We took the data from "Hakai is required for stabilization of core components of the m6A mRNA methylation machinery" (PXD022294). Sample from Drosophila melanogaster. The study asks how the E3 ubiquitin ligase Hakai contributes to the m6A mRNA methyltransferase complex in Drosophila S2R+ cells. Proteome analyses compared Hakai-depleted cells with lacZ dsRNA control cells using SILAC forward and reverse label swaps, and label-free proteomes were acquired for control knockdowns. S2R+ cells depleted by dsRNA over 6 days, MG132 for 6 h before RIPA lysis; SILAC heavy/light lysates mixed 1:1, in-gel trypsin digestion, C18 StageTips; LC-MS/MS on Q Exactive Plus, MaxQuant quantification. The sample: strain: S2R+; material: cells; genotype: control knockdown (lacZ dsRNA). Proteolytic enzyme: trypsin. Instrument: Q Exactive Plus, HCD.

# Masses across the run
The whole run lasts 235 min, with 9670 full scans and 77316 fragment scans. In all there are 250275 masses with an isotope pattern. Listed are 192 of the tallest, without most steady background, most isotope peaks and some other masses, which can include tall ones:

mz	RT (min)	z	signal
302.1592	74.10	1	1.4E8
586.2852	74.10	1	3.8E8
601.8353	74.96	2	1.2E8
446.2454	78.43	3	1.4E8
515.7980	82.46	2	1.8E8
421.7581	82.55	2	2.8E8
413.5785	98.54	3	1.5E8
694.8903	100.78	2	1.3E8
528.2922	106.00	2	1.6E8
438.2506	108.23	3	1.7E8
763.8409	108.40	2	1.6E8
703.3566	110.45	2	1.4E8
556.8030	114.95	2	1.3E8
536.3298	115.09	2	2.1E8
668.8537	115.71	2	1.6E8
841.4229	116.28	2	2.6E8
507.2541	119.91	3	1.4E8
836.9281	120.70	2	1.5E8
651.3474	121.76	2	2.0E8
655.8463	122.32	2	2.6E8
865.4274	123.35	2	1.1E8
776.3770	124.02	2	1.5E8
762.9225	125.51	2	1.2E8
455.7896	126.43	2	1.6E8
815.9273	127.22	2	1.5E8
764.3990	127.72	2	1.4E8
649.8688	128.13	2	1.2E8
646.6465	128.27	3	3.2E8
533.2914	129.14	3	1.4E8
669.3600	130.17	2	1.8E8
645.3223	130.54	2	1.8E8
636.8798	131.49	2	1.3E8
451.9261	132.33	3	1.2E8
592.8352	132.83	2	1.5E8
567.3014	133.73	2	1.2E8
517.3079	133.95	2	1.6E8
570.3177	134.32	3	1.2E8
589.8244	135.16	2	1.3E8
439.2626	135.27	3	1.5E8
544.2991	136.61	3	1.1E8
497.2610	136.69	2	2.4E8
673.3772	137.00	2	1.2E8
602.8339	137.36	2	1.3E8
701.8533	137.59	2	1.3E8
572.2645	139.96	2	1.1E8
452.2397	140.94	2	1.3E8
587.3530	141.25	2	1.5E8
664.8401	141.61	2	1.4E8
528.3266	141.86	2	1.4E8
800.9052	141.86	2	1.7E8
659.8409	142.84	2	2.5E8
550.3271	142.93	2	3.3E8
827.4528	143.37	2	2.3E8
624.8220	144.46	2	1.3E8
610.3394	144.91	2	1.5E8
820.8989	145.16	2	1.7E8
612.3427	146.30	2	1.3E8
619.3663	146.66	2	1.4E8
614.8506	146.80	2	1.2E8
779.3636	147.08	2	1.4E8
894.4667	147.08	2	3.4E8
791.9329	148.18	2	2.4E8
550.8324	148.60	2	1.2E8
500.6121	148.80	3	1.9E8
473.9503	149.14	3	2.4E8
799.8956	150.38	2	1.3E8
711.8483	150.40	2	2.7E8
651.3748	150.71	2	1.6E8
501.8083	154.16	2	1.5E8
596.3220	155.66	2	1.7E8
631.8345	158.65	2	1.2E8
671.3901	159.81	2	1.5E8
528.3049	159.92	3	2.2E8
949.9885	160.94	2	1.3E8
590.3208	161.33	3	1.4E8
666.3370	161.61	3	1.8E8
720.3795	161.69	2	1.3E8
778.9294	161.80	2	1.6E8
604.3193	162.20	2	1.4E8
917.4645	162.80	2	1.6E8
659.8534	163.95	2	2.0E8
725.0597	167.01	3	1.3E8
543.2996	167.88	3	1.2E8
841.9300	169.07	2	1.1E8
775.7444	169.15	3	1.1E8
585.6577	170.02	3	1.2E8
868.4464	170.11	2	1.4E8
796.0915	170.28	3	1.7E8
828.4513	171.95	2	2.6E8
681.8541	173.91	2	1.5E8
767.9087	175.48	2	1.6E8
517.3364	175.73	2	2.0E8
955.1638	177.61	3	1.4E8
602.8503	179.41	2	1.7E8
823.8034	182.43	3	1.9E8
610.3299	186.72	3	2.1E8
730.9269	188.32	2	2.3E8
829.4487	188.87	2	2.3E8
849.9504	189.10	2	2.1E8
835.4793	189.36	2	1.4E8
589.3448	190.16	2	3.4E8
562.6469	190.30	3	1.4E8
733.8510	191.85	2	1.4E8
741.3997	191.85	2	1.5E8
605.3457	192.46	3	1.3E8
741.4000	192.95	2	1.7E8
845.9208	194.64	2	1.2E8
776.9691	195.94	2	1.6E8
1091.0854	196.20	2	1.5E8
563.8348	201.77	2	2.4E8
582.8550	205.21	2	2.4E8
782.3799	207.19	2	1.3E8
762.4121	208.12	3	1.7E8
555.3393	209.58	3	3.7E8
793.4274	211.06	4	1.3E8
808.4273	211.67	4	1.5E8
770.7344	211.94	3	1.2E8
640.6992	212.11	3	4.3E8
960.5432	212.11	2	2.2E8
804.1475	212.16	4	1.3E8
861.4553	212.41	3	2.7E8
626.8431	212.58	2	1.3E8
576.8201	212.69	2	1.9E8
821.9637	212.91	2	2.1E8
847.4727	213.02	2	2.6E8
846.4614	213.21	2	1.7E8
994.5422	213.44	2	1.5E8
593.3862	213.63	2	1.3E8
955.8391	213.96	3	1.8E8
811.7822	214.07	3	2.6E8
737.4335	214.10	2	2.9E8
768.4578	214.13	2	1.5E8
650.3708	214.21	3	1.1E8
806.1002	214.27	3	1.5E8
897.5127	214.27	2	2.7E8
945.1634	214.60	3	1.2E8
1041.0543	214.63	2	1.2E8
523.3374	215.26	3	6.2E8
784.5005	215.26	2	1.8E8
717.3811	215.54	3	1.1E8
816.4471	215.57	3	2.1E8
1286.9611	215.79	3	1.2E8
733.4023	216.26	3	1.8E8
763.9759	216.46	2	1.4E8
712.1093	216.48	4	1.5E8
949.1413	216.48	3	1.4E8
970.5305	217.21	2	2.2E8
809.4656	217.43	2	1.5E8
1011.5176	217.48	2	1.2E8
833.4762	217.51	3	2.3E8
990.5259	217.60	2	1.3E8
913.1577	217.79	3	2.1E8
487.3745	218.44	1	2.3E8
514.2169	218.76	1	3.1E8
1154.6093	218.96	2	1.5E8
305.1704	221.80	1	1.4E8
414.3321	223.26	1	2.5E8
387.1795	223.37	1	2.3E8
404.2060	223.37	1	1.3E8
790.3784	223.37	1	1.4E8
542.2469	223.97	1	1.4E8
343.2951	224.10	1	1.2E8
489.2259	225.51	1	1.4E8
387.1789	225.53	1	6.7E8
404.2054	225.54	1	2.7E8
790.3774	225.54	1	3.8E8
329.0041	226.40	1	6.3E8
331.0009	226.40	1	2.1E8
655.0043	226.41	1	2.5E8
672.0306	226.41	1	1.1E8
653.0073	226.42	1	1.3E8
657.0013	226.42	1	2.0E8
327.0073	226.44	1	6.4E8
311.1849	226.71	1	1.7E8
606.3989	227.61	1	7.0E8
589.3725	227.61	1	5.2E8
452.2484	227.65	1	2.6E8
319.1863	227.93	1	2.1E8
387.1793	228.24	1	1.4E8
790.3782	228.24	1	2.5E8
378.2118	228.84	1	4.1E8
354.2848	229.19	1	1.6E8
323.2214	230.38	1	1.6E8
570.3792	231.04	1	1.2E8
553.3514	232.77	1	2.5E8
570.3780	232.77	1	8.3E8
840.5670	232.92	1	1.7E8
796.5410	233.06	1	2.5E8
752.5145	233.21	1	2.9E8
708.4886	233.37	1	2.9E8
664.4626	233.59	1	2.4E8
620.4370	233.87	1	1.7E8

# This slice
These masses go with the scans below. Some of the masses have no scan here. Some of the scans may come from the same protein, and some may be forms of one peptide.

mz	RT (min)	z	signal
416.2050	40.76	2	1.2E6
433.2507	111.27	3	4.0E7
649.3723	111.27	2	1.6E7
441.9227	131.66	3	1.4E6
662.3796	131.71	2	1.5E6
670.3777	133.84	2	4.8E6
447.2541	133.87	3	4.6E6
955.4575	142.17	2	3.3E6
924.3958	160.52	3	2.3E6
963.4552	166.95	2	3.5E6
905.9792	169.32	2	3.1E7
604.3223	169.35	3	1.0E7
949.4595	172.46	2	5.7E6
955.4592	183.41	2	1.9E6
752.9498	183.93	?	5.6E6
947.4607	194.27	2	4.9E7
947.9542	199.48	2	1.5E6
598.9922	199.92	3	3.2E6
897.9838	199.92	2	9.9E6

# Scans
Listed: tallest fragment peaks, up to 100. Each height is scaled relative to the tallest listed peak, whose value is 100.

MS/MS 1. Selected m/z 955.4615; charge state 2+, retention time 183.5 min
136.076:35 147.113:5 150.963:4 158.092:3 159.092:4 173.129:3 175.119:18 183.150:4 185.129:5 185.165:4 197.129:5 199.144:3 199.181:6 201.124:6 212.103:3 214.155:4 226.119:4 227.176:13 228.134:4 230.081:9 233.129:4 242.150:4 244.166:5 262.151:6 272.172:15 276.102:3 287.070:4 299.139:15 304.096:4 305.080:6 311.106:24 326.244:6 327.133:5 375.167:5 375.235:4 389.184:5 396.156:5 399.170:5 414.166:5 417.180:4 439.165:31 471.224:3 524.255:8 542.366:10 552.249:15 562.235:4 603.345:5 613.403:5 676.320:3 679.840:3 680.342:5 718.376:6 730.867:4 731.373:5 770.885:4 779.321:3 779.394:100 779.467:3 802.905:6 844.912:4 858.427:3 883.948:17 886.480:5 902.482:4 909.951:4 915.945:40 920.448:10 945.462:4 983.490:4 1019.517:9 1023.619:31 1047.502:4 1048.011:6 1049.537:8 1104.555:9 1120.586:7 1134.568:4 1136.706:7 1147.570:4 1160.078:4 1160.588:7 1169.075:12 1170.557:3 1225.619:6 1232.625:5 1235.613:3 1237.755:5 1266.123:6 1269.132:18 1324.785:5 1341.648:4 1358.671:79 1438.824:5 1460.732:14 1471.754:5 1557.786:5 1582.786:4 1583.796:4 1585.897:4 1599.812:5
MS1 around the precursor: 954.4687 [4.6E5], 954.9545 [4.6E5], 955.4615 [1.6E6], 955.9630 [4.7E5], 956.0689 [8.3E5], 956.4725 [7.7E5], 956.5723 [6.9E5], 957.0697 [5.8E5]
Potential peptides:
  YM[Oxidation]QLPNQVW[Oxidation]DDIISR (90%)
From: Exportin-1 (emb, Q9TVM2)
Peaks accounted for:
136.08	imm(Y)
158.09	y(1)-NH3
159.09	imm(W)
175.12	y(1)
262.15	y(2)
311.11	b(2)
375.17	b(3)-CH4SO
375.24	y(3)
389.18	internal M[Oxidation]QL
417.18	internal VW[Oxidation]D
439.17	b(3)
524.26	a(4)
552.25	b(4)
603.35	y(5)
679.84	y(11)^2
680.34	y(11)^2 iso1
718.38	y(6)
920.45	y(7)
1019.52	y(8)
1147.57	y(9)
1341.65	y(11)-NH3
1358.67	y(11)
1471.75	y(12)
1582.79	y(13)-NH3
1583.80	y(13)-NH3 iso1
1599.81	y(13)

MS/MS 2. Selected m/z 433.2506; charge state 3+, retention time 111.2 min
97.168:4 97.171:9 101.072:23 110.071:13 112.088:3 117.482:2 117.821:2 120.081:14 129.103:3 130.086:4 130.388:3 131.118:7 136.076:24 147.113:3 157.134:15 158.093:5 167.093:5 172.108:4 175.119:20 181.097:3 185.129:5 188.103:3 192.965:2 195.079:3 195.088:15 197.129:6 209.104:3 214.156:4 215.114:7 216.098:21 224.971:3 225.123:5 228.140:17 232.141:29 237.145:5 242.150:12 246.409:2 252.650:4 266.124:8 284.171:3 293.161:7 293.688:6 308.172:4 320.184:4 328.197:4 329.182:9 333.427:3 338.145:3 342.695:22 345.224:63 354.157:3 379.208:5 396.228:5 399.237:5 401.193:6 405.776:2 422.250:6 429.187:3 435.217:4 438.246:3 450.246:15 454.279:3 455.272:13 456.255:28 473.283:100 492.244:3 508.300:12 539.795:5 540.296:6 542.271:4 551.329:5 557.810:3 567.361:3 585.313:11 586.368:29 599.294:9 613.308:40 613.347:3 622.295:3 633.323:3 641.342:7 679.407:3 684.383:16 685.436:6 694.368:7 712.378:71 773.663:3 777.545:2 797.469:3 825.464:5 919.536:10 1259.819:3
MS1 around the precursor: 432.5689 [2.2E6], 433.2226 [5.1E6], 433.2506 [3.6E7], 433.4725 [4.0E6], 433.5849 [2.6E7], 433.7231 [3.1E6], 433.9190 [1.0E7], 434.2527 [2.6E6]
Potential peptides:
  ALGHAYVIQLGR (99%)
From: Exportin-1 (emb, Q9TVM2)
Peaks accounted for:
101.07	imm(Q)
110.07	imm(H)
112.09	imm(R-NH3)
136.08	imm(Y)
157.13	a(2)
158.09	y(1)-NH3
167.09	internal GH-CO
175.12	y(1)
185.13	b(2)
195.09	internal GH
209.10	internal HA
214.16	a(3)
215.11	y(2)-NH3
232.14	y(2)
237.15	y(4)^2
242.15	b(3)
266.12	internal GHA
293.69	y(5)^2
308.17	internal LGH
328.20	y(3)-NH3
345.22	y(3)
379.21	b(4)
422.25	a(5)
429.19	internal GHAY
450.25	b(5)
455.27	y(4)-H2O
456.26	y(4)-NH3
473.28	y(4)
585.31	a(6)
586.37	y(5)
613.31	b(6)
684.38	a(7)
685.44	y(6)
694.37	b(7)-H2O
712.38	b(7)
797.47	a(8)
825.46	b(8)
919.54	y(8)

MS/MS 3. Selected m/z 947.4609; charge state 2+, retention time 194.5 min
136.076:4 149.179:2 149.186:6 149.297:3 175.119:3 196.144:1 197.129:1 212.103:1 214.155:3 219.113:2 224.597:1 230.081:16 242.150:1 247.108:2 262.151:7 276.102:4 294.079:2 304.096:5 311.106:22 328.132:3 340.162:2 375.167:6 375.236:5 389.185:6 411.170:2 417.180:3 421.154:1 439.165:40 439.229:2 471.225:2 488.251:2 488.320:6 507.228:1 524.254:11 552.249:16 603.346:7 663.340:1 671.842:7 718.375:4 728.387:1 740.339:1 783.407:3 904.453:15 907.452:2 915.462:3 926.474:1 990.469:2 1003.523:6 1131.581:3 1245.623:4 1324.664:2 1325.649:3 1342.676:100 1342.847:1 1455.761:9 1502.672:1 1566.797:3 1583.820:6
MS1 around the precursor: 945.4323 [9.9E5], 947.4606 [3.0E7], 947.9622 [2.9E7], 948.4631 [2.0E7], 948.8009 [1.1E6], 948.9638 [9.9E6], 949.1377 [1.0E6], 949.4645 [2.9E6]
Compared with scan 1, the neutral mass is about 16.00 Da lighter. Recurring here: that scan's b(2), b(3), b(4), y(1), y(2), y(3), y(5) and y(6). Shifted by that mass, divided by the ion's charge: scan 1's y(7) to 904.45, y(8) to 1003.52, y(9) to 1131.58, y(11) to 1342.68, y(11)^2 to 671.84.
Potential peptides:
  YM[Oxidation]QLPNQVWDDIISR (99%)
From: Exportin-1 (emb, Q9TVM2)
Peaks accounted for:
136.08	imm(Y)
175.12	y(1)
212.10	internal PN
214.16	internal QL-CO
242.15	internal QL
247.11	b(2)-CH4SO
262.15	y(2)
276.10	internal M[Oxidation]Q
311.11	b(2)
340.16	internal PNQ
375.17	b(3)-CH4SO
375.24	y(3)
389.19	internal M[Oxidation]QL
411.17	a(3)
421.15	b(3)-H2O
439.17	b(3)
439.23	internal PNQV
488.25	b(4)-CH4SO
488.32	y(4)
524.25	a(4)
552.25	b(4)
603.35	y(5)
671.84	y(11)^2
718.38	y(6)
728.39	y(12)^2
740.34	internal PNQVWD
783.41	y(13)-H2O^2
904.45	y(7)
915.46	parent-CH4SO^2
926.47	b(8)-CH4SO
990.47	b(8)
1003.52	y(8)
1131.58	y(9)
1245.62	y(10)
1324.66	y(11)-H2O
1325.65	y(11)-NH3
1342.68	y(11)
1455.76	y(12)
1502.67	b(12)-NH3
1566.80	y(13)-NH3
1583.82	y(13)

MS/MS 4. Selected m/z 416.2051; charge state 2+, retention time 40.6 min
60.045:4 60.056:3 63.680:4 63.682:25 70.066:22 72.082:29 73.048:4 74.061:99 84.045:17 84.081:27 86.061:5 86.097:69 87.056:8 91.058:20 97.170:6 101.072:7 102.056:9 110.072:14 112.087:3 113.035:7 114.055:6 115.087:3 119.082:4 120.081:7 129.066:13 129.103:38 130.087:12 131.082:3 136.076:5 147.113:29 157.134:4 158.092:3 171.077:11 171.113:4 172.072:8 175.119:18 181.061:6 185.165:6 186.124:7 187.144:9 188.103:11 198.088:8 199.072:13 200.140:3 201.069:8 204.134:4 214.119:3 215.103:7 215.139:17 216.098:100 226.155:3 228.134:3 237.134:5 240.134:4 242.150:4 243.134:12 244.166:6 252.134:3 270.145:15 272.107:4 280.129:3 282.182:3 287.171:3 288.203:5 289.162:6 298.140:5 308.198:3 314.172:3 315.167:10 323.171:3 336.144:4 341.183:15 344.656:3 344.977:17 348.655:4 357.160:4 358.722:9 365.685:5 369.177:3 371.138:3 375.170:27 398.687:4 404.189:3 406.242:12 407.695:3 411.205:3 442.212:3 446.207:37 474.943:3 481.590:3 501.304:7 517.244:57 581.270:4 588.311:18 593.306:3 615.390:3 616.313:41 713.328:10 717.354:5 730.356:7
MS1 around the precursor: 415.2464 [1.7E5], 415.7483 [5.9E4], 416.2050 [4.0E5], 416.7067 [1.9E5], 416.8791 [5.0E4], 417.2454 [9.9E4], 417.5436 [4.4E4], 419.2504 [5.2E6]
Potential peptides:
  TNVAAC[Nethylmaleimide]K (99%)
From: Exportin-1 (emb, Q9TVM2)
Peaks accounted for:
72.08	imm(V)
74.06	a(1)
84.08	imm(K-NH3)
87.06	imm(N)
129.10	y(1)-H2O
130.09	y(1)-NH3
147.11	y(1)
171.11	internal VA
186.12	internal NV-CO
188.10	a(2)
198.09	b(2)-H2O
199.07	b(2)-NH3
214.12	internal NV
216.10	b(2)
242.15	internal VAA
287.17	a(3)
298.14	b(3)-NH3
315.17	b(3)
357.16	y(2)-H2O
365.69	y(6)^2
369.18	b(4)-NH3
371.14	internal AAC[Nethylmaleimide]
375.17	y(2)
407.70	parent-NH3^2
446.21	y(3)
517.24	y(4)
616.31	y(5)
713.33	y(6)-NH3
730.36	y(6)

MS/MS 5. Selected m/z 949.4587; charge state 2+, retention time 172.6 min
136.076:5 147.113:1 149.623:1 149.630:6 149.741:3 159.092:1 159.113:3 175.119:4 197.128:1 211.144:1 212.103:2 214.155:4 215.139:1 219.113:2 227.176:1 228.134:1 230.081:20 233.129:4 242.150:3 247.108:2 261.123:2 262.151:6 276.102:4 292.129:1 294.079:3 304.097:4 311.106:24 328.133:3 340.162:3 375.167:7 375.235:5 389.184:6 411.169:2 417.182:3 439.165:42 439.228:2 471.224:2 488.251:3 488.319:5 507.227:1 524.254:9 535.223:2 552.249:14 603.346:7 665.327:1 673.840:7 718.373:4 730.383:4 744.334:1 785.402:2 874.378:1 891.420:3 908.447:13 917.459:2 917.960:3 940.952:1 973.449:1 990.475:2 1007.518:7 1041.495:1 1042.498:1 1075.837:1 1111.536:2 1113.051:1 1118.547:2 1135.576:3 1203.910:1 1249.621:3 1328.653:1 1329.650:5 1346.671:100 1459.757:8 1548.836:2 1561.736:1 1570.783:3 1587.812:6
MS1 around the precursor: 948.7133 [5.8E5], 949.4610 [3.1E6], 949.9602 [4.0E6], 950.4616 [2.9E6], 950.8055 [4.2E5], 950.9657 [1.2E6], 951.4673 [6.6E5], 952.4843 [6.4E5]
Compared with scan 3, this peptide measures about 4.00 Da heavier. The peaks in common include that scan's b(4), b(8), y(1), y(2), y(3), y(4), y(5) and y(6). Moved by the same mass: scan 3's y(7) to 908.45, y(8) to 1007.52, y(9) to 1135.58, y(10) to 1249.62, y(11) to 1346.67.
Potential peptides:
  YM[Oxidation]QLPNQVW[Trp->Kynurenin]DDIISR (90%)
From: Exportin-1 (emb, Q9TVM2)
Peaks accounted for:
136.08	imm(Y)
159.09	imm(W)
175.12	y(1)
211.14	internal LP
212.10	internal PN
214.16	internal QL-CO
227.18	internal II
228.13	internal QV
242.15	internal QL
247.11	b(2)-CH4SO
262.15	y(2)
276.10	internal M[Oxidation]Q
311.11	b(2)
340.16	internal PNQ
375.17	b(3)-CH4SO
375.24	y(3)
389.18	internal M[Oxidation]QL
411.17	a(3)
439.17	b(3)
439.23	internal PNQV
488.25	b(4)-CH4SO
488.32	y(4)
524.25	a(4)
535.22	b(4)-NH3
552.25	b(4)
603.35	y(5)
665.33	y(11)-NH3^2
673.84	y(11)^2
718.37	y(6)
730.38	y(12)^2
744.33	internal PNQVW[Trp->Kynurenin]D
785.40	y(13)-H2O^2
874.38	b(7)-NH3
908.45	y(7)
917.46	parent-CH4SO^2
917.96	parent-CH4SO^2 iso1
940.95	parent-NH3^2
973.45	b(8)-NH3
990.48	b(8)
1007.52	y(8)
1118.55	y(9)-NH3
1135.58	y(9)
1249.62	y(10)
1328.65	y(11)-H2O
1329.65	y(11)-NH3
1346.67	y(11)
1459.76	y(12)
1570.78	y(13)-NH3
1587.81	y(13)

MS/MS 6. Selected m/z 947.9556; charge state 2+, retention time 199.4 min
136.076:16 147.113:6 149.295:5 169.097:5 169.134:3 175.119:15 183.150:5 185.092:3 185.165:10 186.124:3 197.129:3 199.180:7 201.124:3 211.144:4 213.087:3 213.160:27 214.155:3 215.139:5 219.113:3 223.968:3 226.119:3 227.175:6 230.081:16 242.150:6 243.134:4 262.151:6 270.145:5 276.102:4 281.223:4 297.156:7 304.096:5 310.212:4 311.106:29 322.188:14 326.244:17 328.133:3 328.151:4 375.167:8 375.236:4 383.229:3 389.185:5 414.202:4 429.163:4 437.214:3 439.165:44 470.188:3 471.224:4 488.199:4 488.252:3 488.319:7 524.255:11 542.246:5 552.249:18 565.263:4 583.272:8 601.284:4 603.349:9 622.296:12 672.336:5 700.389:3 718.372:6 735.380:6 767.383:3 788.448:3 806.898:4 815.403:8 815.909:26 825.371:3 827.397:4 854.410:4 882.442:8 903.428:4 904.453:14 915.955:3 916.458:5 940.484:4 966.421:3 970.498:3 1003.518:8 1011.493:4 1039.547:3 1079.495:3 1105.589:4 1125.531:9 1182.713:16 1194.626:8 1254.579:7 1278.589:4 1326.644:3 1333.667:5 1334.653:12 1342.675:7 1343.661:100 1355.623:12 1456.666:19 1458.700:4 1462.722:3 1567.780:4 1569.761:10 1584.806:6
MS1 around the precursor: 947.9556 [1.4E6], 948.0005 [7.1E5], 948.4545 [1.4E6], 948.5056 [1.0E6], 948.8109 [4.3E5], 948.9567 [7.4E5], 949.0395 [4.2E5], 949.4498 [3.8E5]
Potential peptides:
  YM[Oxidation]QLPNQ[Deamidated]VWDDIISR (50%)
  YM[Oxidation]QLPN[Deamidated]QVWDDIISR (50%)
From: Exportin-1 (emb, Q9TVM2)
Peaks accounted for (first sequence):
136.08	imm(Y)
175.12	y(1)
262.15	y(2)
311.11	b(2)
375.17	b(3)-CH4SO
375.24	y(3)
389.19	internal M[Oxidation]QL
439.17	b(3)
488.25	b(4)-CH4SO
488.32	y(4)
524.26	a(4)
552.25	b(4)
603.35	y(5)
672.34	y(11)^2
718.37	y(6)
904.45	y(7)
915.96	parent-CH4SO^2
916.46	parent-CH4SO^2 iso1
1003.52	y(8)
1326.64	y(11)-NH3
1343.66	y(11)
1567.78	y(13)-NH3
1569.76	b(13)-CH4SO
1584.81	y(13)

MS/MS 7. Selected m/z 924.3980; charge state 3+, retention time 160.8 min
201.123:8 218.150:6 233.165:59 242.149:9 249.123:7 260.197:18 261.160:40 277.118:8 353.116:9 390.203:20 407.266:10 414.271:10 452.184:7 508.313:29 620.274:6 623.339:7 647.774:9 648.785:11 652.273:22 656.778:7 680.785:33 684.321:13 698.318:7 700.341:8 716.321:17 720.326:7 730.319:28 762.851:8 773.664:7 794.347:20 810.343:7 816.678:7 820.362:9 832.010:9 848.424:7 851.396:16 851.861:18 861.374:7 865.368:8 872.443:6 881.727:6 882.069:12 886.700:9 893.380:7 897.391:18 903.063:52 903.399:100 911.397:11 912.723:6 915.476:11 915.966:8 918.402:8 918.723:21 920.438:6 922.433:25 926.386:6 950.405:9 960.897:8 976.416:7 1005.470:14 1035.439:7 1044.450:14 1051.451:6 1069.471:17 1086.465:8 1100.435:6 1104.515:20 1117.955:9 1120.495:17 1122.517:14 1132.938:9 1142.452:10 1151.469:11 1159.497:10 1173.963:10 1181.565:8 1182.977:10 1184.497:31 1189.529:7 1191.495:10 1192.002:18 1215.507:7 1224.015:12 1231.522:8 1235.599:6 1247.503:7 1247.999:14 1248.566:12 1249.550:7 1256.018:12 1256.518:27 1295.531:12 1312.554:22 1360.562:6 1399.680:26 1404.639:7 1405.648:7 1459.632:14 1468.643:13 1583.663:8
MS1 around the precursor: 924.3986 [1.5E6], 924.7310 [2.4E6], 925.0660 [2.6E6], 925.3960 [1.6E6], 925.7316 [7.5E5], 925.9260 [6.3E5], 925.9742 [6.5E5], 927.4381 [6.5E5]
Potential peptides:
  LFEFM[Oxidation]HETHDGVQDM[Oxidation]AC[Nethylmaleimide]DTFIK (99%)
From: Exportin-1 (emb, Q9TVM2)
Peaks accounted for:
233.17	a(2)
249.12	internal TF
260.20	y(2)
261.16	b(2)
277.12	internal FE
390.20	b(3)
407.27	y(3)
508.31	y(4)
623.34	y(5)
647.77	y(10)-H2O^2
652.27	b(10)^2
656.78	y(10)^2
680.79	b(11)^2
730.32	b(12)^2
794.35	b(13)^2
851.40	y(6)
851.86	b(14)^2
886.70	y(21)^3
903.06	parent-CH4SO^3
903.40	parent-CH4SO^3 iso1
911.40	y(15)^2
918.40	parent-H2O^3
918.72	parent-NH3^3
922.43	y(7)
950.41	b(7)
960.90	b(16)^2
1005.47	y(8)-CH4SO
1035.44	y(17)-H2O^2
1044.45	y(17)^2
1051.45	b(8)
1069.47	y(8)
1117.96	y(18)^2
1120.50	y(9)-CH4SO
1159.50	y(19)-CH4SO^2
1173.96	b(19)-H2O^2
1184.50	y(9)
1191.50	y(19)^2
1192.00	y(19)^2 iso1
1224.02	y(20)-CH4SO^2
1247.50	b(20)-H2O^2
1248.00	b(20)-H2O^2 iso1
1256.02	y(20)^2
1256.52	y(20)^2 iso1
1295.53	y(10)-NH3
1312.55	y(10)
1360.56	b(11)
1404.64	y(12)-CH4SO
1405.65	y(12)-CH4SO iso1
1459.63	b(12)
1468.64	y(12)
1583.66	y(13)

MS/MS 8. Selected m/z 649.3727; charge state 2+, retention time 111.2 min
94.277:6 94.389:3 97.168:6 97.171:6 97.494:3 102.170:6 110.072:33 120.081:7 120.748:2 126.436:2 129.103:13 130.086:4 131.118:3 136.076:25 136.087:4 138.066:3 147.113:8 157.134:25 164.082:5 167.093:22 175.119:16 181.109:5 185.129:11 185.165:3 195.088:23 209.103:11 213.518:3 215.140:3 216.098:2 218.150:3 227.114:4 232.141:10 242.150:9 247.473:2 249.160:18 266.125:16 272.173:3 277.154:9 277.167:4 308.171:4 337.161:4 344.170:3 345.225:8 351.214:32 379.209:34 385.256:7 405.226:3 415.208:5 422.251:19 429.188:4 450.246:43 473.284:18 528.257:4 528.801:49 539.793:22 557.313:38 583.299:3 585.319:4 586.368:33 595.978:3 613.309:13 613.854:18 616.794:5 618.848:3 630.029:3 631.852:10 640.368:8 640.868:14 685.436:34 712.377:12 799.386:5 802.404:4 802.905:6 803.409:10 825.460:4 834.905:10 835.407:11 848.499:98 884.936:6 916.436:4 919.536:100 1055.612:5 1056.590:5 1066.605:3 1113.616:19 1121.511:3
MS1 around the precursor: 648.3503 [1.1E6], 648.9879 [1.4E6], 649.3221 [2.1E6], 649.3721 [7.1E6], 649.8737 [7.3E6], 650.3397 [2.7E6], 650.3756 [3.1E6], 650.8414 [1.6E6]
The same neutral mass as scan 2, at another charge and at about the same time. The peaks in common include that scan's b(8), y(1), y(2), y(3), y(4), y(5), y(6) and y(8).
Potential peptides:
  ALGHAYVIQLGR (99%)
From: Exportin-1 (emb, Q9TVM2)
Peaks accounted for:
110.07	imm(H)
136.08	imm(Y)
157.13	a(2)
167.09	internal GH-CO
175.12	y(1)
181.11	internal HA-CO
185.13	b(2)
195.09	internal GH
209.10	internal HA
232.14	y(2)
242.15	b(3)
266.13	internal GHA
308.17	internal LGH
345.23	y(3)
351.21	a(4)
379.21	b(4)
422.25	a(5)
429.19	internal GHAY
450.25	b(5)
473.28	y(4)
528.80	y(9)^2
557.31	y(10)^2
586.37	y(5)
613.31	b(6)
613.85	y(11)^2
640.37	parent-H2O^2
685.44	y(6)
712.38	b(7)
825.46	b(8)
848.50	y(7)
919.54	y(8)
1056.59	y(9)
1066.61	b(10)
1113.62	y(10)

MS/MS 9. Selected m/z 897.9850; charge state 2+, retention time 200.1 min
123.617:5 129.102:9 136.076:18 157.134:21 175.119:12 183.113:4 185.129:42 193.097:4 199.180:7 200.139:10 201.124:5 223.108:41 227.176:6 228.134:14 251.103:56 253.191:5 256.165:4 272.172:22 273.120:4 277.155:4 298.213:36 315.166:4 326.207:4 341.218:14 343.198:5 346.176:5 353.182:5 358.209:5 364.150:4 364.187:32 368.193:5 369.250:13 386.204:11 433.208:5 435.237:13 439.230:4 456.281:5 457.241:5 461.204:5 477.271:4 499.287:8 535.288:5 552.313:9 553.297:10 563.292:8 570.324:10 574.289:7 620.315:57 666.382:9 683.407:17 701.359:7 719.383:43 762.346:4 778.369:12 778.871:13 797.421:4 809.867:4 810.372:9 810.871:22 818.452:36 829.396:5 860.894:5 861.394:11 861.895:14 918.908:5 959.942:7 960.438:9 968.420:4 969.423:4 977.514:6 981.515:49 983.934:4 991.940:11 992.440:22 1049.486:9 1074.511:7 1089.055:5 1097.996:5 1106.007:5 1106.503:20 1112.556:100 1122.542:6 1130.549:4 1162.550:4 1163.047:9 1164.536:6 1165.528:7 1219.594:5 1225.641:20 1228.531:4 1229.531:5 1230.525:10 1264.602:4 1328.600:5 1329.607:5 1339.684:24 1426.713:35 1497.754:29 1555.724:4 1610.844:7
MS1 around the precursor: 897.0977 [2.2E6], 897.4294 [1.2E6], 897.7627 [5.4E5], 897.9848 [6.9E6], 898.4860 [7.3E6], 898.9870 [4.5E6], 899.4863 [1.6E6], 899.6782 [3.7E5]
Potential peptides:
  AIIASNIMYVVGQYPR (99%)
From: Exportin-1 (emb, Q9TVM2)
Peaks accounted for:
136.08	imm(Y)
157.13	a(2)
175.12	y(1)
185.13	b(2)
199.18	internal II-CO
200.14	internal NI-CO
227.18	internal II
228.13	internal NI
256.17	internal VVG
272.17	y(2)
273.12	internal ASN
298.21	b(3)
315.17	internal SNI
369.25	b(4)
386.20	internal IASN
435.24	y(3)
456.28	b(5)
552.31	b(6)-H2O
553.30	b(6)-NH3
563.29	y(4)
570.32	b(6)
620.32	y(5)
666.38	b(7)-NH3
683.41	b(7)
719.38	y(6)
797.42	b(8)-NH3
818.45	y(7)
977.51	b(9)
981.52	y(8)
1112.56	y(9)
1225.64	y(10)
1339.68	y(11)
1426.71	y(12)
1497.75	y(13)
1610.84	y(14)

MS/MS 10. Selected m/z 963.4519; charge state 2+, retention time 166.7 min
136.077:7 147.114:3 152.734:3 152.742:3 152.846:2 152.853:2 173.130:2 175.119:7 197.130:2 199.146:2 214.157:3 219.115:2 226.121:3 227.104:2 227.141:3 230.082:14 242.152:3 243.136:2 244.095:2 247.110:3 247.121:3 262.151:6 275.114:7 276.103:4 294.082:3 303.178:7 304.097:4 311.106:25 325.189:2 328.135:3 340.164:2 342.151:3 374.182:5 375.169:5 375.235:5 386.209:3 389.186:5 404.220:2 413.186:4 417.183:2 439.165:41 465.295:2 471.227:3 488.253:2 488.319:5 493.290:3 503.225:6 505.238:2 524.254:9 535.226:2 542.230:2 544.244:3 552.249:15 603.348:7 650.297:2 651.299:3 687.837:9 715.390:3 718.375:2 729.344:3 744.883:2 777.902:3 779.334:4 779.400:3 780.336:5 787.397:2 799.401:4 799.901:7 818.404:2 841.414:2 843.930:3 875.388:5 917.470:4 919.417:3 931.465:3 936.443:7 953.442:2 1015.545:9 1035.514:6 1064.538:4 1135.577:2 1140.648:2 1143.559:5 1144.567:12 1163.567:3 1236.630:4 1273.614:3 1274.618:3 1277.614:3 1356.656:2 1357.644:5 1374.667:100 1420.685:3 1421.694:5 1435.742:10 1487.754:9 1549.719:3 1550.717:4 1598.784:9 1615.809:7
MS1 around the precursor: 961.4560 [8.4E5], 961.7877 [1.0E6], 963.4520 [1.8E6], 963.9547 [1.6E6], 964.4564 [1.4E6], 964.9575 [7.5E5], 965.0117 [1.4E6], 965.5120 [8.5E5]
Against scan 1, the neutral mass is about 15.98 Da heavier. The peaks in common include scan 1's b(2), b(3), b(4), y(1), y(2), y(3), y(5) and y(6). Shifted by that mass, divided by the ion's charge: scan 1's y(7) to 936.44, y(8) to 1035.51, y(9) to 1163.57, y(11) to 1374.67, y(11)^2 to 687.84.
Potential peptides:
  YM[Oxidation]QLPNQVW[Dioxidation]DDIISR (90%)
From: Exportin-1 (emb, Q9TVM2)
Peaks accounted for:
136.08	imm(Y)
175.12	y(1)
214.16	internal QL-CO
242.15	internal QL
247.11	b(2)-CH4SO
262.15	y(2)
276.10	internal M[Oxidation]Q
311.11	b(2)
325.19	internal LPN
340.16	internal PNQ
375.17	b(3)-CH4SO
375.24	y(3)
389.19	internal M[Oxidation]QL
439.17	b(3)
488.25	b(4)-CH4SO
488.32	y(4)
524.25	a(4)
535.23	b(4)-NH3
552.25	b(4)
603.35	y(5)
687.84	y(11)^2
718.38	y(6)
799.40	y(13)-H2O^2
799.90	y(13)-NH3^2
919.42	y(7)-NH3
931.47	parent-CH4SO^2
936.44	y(7)
1035.51	y(8)
1163.57	y(9)
1277.61	y(10)
1356.66	y(11)-H2O
1357.64	y(11)-NH3
1374.67	y(11)
1487.75	y(12)
1598.78	y(13)-NH3
1615.81	y(13)

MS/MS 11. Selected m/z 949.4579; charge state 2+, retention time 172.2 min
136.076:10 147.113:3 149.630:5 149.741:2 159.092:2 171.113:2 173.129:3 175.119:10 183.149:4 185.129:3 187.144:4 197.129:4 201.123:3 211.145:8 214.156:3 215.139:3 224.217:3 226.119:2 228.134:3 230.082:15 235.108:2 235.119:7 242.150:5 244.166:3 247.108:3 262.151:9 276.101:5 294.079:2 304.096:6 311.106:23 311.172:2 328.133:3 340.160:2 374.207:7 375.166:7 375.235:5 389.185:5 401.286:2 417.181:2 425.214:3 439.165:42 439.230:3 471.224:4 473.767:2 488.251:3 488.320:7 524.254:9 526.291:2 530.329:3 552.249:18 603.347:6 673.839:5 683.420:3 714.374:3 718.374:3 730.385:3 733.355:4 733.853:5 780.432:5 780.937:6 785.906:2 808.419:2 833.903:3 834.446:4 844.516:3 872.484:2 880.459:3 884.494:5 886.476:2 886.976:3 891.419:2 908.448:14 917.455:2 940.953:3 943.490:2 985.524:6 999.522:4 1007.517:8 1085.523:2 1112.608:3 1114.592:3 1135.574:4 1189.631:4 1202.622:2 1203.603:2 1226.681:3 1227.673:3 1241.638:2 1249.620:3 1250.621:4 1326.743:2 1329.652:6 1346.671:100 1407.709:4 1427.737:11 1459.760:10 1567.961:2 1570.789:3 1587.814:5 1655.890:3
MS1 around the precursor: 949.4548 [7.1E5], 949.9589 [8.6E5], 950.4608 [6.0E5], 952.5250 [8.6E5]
Same precursor as scan 5 and at about the same time. Recurring here: that scan's y(8), y(9), y(10), y(11), y(11)^2, y(12), y(12)^2 and y(13).
Potential peptides:
  YM[Oxidation]QLPNQVW[Trp->Kynurenin]DDIISR (90%)
From: Exportin-1 (emb, Q9TVM2)
Peaks accounted for:
136.08	imm(Y)
159.09	imm(W)
173.13	internal IS-CO
175.12	y(1)
183.15	internal LP-CO
201.12	internal IS
211.15	internal LP
214.16	internal QL-CO
228.13	internal QV
242.15	internal QL
247.11	b(2)-CH4SO
262.15	y(2)
276.10	internal M[Oxidation]Q
311.11	b(2)
340.16	internal PNQ
375.17	b(3)-CH4SO
375.24	y(3)
389.19	internal M[Oxidation]QL
439.17	b(3)
439.23	internal PNQV
488.25	b(4)-CH4SO
488.32	y(4)
524.25	a(4)
552.25	b(4)
603.35	y(5)
673.84	y(11)^2
718.37	y(6)
730.39	y(12)^2
908.45	y(7)
917.46	parent-CH4SO^2
940.95	parent-NH3^2
1007.52	y(8)
1135.57	y(9)
1249.62	y(10)
1250.62	y(10) iso1
1329.65	y(11)-NH3
1346.67	y(11)
1459.76	y(12)
1570.79	y(13)-NH3
1587.81	y(13)

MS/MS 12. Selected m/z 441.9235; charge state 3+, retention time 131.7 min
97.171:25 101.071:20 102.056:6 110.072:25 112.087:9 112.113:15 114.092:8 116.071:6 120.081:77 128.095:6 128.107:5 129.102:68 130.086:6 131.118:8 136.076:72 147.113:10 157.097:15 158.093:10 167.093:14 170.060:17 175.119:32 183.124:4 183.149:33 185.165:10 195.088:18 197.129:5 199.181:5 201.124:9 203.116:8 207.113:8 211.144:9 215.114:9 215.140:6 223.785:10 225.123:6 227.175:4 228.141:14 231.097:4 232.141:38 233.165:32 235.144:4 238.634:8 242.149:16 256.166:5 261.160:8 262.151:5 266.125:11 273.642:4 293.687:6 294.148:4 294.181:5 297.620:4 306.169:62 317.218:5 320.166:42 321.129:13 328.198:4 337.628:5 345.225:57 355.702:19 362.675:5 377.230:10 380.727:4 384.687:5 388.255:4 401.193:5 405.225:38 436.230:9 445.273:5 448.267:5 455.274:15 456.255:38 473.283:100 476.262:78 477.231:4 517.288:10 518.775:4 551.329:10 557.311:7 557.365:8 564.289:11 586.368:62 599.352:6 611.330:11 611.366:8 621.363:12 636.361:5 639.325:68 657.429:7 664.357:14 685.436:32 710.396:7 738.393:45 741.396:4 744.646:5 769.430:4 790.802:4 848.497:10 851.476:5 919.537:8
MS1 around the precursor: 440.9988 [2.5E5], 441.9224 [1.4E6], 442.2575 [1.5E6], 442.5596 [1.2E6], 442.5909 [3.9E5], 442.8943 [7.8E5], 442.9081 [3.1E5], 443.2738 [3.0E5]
Against scan 8, the neutral mass is about 26.02 Da heavier. Shared peaks include that scan's y(2), y(3), y(4), y(5), y(6), y(7), y(8) and y(10)^2. Moved by the same mass: scan 8's b(2) to 211.14, b(4) to 405.23, b(5) to 476.26, b(6) to 639.33, b(7) to 738.39.
Potential peptides:
  [Delta:H(2)C(2)]-ALGHAYVIQLGR (85%)
  another sequence or form (15%)
From: Exportin-1 (emb, Q9TVM2)
Peaks accounted for:
101.07	imm(Q)
110.07	imm(H)
112.09	imm(R-NH3)
136.08	imm(Y)
158.09	y(1)-NH3
167.09	internal GH-CO
175.12	y(1)
183.15	a(2)
195.09	internal GH
203.12	b(4)^2
211.14	b(2)
215.11	y(2)-NH3
232.14	y(2)
238.63	b(5)^2
242.15	internal IQ
266.13	internal GHA
293.69	y(5)^2
320.17	b(6)^2
328.20	y(3)-NH3
345.23	y(3)
377.23	a(4)
405.23	b(4)
448.27	a(5)
455.27	y(4)-H2O
456.26	y(4)-NH3
473.28	y(4)
476.26	b(5)
557.31	y(10)^2
586.37	y(5)
611.33	a(6)
639.33	b(6)
685.44	y(6)
710.40	a(7)
738.39	b(7)
848.50	y(7)
851.48	b(8)
919.54	y(8)

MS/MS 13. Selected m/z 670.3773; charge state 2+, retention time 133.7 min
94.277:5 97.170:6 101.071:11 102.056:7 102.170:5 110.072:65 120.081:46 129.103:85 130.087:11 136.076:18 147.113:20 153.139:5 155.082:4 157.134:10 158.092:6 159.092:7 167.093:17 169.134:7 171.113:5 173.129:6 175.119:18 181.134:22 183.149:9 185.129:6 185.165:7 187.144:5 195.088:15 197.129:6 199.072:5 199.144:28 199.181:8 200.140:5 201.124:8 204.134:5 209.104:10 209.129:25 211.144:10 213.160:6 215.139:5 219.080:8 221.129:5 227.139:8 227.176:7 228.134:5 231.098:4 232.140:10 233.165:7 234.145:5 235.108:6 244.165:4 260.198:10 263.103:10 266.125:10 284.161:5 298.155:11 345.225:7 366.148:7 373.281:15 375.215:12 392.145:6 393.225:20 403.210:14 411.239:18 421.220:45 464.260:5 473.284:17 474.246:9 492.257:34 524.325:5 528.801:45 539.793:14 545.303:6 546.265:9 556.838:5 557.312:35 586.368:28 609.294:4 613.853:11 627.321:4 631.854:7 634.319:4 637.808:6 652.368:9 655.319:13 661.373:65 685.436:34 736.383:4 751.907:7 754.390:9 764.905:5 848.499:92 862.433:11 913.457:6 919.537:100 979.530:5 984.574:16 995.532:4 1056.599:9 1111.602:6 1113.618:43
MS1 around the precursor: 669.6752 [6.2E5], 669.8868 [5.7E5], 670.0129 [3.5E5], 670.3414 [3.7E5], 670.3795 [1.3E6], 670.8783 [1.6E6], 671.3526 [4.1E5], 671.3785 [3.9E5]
Relative to scan 8, this peptide measures about 42.01 Da heavier. The peaks in common include scan 8's y(6), y(7), y(8), y(9), y(9)^2, y(10), y(10)^2 and y(11)^2. Moved by the same mass: that scan's b(2) to 227.14, b(3) to 284.16, b(4) to 421.22, b(5) to 492.26, b(6) to 655.32.
Potential peptides:
  [Acetyl]-ALGHAYVIQLGR (85%)
  another sequence or form (15%)
From: Exportin-1 (emb, Q9TVM2)
Peaks accounted for:
101.07	imm(Q)
110.07	imm(H)
136.08	imm(Y)
158.09	y(1)-NH3
167.09	internal GH-CO
171.11	internal LG
175.12	y(1)
185.17	internal VI-CO
195.09	internal GH
199.14	a(2)
209.10	internal HA
209.13	b(2)-H2O
213.16	internal VI
227.14	b(2)
232.14	y(2)
235.11	internal AY
266.13	internal GHA
284.16	b(3)
345.23	y(3)
393.23	a(4)
403.21	b(4)-H2O
421.22	b(4)
464.26	a(5)
473.28	y(4)
474.25	b(5)-H2O
492.26	b(5)
528.80	y(9)^2
557.31	y(10)^2
586.37	y(5)
613.85	y(11)^2
627.32	a(6)
655.32	b(6)
661.37	parent-H2O^2
685.44	y(6)
736.38	b(7)-H2O
754.39	b(7)
848.50	y(7)
919.54	y(8)
995.53	b(9)
1056.60	y(9)
1113.62	y(10)

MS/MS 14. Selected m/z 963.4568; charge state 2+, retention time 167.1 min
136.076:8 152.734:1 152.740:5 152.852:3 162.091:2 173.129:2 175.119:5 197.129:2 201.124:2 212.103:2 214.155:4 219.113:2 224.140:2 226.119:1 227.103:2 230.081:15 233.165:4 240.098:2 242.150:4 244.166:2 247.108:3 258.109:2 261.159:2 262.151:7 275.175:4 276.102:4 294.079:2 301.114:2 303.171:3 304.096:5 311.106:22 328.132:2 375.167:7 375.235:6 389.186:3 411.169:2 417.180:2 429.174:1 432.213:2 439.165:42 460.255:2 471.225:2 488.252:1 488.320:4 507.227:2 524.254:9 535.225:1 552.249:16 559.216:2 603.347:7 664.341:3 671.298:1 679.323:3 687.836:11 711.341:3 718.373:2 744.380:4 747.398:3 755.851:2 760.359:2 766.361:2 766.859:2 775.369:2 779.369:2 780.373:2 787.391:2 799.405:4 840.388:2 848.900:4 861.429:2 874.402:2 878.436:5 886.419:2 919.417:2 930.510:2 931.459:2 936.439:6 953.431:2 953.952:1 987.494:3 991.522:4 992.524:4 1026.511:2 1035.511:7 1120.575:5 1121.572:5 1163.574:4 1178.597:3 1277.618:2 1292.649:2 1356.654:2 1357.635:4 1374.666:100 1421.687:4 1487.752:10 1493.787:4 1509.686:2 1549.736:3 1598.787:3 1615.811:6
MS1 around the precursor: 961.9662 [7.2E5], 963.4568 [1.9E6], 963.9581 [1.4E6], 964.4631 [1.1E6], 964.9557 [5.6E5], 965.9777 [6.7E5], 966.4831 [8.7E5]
Same precursor as scan 10 and at about the same time. Shared peaks include that scan's y(7), y(8), y(9), y(10), y(11), y(11)^2, y(12) and y(13).
Potential peptides:
  YM[Oxidation]QLPNQVW[Dioxidation]DDIISR (90%)
From: Exportin-1 (emb, Q9TVM2)
Peaks accounted for:
136.08	imm(Y)
173.13	internal IS-CO
175.12	y(1)
201.12	internal IS
212.10	internal PN
214.16	internal QL-CO
242.15	internal QL
247.11	b(2)-CH4SO
262.15	y(2)
276.10	internal M[Oxidation]Q
311.11	b(2)
375.17	b(3)-CH4SO
375.24	y(3)
389.19	internal M[Oxidation]QL
411.17	a(3)
439.17	b(3)
488.25	b(4)-CH4SO
488.32	y(4)
524.25	a(4)
535.23	b(4)-NH3
552.25	b(4)
603.35	y(5)
679.32	y(11)-NH3^2
687.84	y(11)^2
718.37	y(6)
744.38	y(12)^2
799.41	y(13)-H2O^2
919.42	y(7)-NH3
931.46	parent-CH4SO^2
936.44	y(7)
1035.51	y(8)
1163.57	y(9)
1277.62	y(10)
1356.65	y(11)-H2O
1357.64	y(11)-NH3
1374.67	y(11)
1487.75	y(12)
1598.79	y(13)-NH3
1615.81	y(13)

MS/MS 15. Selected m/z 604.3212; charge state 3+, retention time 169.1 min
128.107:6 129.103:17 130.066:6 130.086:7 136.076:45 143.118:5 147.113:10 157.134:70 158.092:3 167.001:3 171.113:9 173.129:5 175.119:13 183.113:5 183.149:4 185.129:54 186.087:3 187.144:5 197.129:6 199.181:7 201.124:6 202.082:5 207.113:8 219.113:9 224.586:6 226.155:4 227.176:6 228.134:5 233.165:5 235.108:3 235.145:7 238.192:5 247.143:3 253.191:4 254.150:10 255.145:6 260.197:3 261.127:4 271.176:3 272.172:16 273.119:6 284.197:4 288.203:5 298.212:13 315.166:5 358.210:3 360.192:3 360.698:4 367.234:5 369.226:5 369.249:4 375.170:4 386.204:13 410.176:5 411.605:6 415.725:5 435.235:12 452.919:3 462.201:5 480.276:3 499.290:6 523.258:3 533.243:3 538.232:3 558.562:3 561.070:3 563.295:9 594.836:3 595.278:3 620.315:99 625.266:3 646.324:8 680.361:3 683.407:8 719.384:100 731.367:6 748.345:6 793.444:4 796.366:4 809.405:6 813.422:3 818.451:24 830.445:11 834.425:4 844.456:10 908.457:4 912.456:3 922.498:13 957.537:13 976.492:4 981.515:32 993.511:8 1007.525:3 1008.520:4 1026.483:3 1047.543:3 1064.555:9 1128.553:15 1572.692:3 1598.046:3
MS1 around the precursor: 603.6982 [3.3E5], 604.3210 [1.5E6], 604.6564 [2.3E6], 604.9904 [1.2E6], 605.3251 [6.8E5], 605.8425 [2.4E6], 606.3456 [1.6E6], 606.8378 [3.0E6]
Compared with scan 9, the neutral mass is about 15.99 Da heavier. Recurring here: scan 9's y(1), y(2), y(3), y(4), y(5), y(6), y(7) and y(8). Shifted by that mass: that scan's b(9) to 993.51, y(9) to 1128.55.
Potential peptides:
  AIIASNIM[Oxidation]YVVGQYPR (99%)
From: Exportin-1 (emb, Q9TVM2)
Peaks accounted for:
136.08	imm(Y)
157.13	a(2)
158.09	y(1)-NH3
175.12	y(1)
185.13	b(2)
186.09	internal GQ
199.18	internal II-CO
202.08	internal SN
227.18	internal II
228.13	internal NI
255.15	y(2)-NH3
261.13	internal IM[Oxidation]
272.17	y(2)
273.12	internal ASN
298.21	b(3)
315.17	internal SNI
360.19	y(6)^2
369.25	b(4)
375.17	internal NIM[Oxidation]
386.20	internal IASN
410.18	internal M[Oxidation]YV
435.24	y(3)
462.20	internal SNIM[Oxidation]
523.26	internal IM[Oxidation]YV
538.23	internal NIM[Oxidation]Y
563.30	y(4)
620.32	y(5)
683.41	b(7)
719.38	y(6)
813.42	b(8)-NH3
818.45	y(7)
830.45	b(8)
981.52	y(8)
993.51	b(9)
1064.56	y(9)-CH4SO
1128.55	y(9)

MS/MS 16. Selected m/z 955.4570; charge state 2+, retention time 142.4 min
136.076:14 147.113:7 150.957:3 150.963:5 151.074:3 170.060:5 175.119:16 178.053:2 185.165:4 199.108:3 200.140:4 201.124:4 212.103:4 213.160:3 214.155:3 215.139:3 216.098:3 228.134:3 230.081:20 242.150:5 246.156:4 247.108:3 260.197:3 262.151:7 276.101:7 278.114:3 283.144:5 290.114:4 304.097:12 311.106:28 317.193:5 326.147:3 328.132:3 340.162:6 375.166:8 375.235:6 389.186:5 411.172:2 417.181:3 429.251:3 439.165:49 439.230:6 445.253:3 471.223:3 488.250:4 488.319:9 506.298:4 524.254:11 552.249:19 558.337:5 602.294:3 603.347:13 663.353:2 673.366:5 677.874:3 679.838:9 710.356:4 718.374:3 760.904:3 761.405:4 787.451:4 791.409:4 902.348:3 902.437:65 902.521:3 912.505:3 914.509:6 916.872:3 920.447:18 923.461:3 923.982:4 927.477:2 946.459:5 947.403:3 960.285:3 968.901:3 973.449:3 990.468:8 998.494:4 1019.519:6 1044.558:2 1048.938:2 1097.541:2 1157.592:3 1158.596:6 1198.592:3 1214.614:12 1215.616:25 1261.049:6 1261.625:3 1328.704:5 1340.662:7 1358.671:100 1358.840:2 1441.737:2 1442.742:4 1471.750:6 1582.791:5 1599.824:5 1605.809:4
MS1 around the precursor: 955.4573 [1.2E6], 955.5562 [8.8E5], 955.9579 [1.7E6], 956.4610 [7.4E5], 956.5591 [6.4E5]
Same precursor as scan 1, but 41 min earlier. The peaks in common include scan 1's y(5), y(6), y(7), y(8), y(11), y(11)^2, y(12) and y(13).
Potential peptides:
  YM[Oxidation]QLPNQVW[Oxidation]DDIISR (90%)
From: Exportin-1 (emb, Q9TVM2)
Peaks accounted for:
136.08	imm(Y)
175.12	y(1)
200.14	internal QV-CO
201.12	internal IS
212.10	internal PN
214.16	internal QL-CO
228.13	internal QV
242.15	internal QL
247.11	b(2)-CH4SO
262.15	y(2)
276.10	internal M[Oxidation]Q
311.11	b(2)
340.16	internal PNQ
375.17	b(3)-CH4SO
375.24	y(3)
389.19	internal M[Oxidation]QL
411.17	a(3)
439.17	b(3)
439.23	internal PNQV
488.25	b(4)-CH4SO
488.32	y(4)
524.25	a(4)
552.25	b(4)
603.35	y(5)
679.84	y(11)^2
718.37	y(6)
791.41	y(13)-H2O^2
902.44	y(7)-H2O
920.45	y(7)
923.46	parent-CH4SO^2
946.46	parent-H2O^2
973.45	b(8)-NH3
990.47	b(8)
1019.52	y(8)
1261.63	y(10)
1340.66	y(11)-H2O
1358.67	y(11)
1471.75	y(12)
1582.79	y(13)-NH3
1599.82	y(13)

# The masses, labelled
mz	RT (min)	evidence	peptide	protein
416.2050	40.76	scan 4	TNVAAC[Nethylmaleimide]K	emb
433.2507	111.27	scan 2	ALGHAYVIQLGR	emb
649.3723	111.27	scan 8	ALGHAYVIQLGR	emb
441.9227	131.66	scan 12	[Delta:H(2)C(2)]-ALGHAYVIQLGR	emb
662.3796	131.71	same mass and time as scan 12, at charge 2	[Delta:H(2)C(2)]-ALGHAYVIQLGR	emb
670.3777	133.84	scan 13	[Acetyl]-ALGHAYVIQLGR	emb
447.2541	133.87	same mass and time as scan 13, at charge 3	[Acetyl]-ALGHAYVIQLGR	emb
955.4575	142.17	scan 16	YM[Oxidation]QLPNQVW[Oxidation]DDIISR	emb
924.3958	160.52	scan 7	LFEFM[Oxidation]HETHDGVQDM[Oxidation]AC[Nethylmaleimide]DTFIK	emb
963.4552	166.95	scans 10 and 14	YM[Oxidation]QLPNQVW[Dioxidation]DDIISR	emb
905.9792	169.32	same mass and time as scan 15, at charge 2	AIIASNIM[Oxidation]YVVGQYPR	emb
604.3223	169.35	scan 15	AIIASNIM[Oxidation]YVVGQYPR	emb
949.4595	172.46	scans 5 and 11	YM[Oxidation]QLPNQVW[Trp->Kynurenin]DDIISR	emb
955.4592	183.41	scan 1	YM[Oxidation]QLPNQVW[Oxidation]DDIISR	emb
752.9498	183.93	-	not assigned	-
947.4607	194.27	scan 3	YM[Oxidation]QLPNQVWDDIISR	emb
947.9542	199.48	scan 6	YM[Oxidation]QLPNQ[Deamidated]VWDDIISR (site uncertain)	emb
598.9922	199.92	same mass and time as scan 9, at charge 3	AIIASNIMYVVGQYPR	emb
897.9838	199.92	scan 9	AIIASNIMYVVGQYPR	emb

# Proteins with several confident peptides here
- Scans 1, 2, 3, 4, 5, 6, 7, 8, 9, 10, 11, 12, 13, 14, 15 and 16: 5 peptides of Exportin-1 (emb, Q9TVM2). These scans cover residues 530-545, 561-582, 649-663 and 686-704 of its 1063 residues.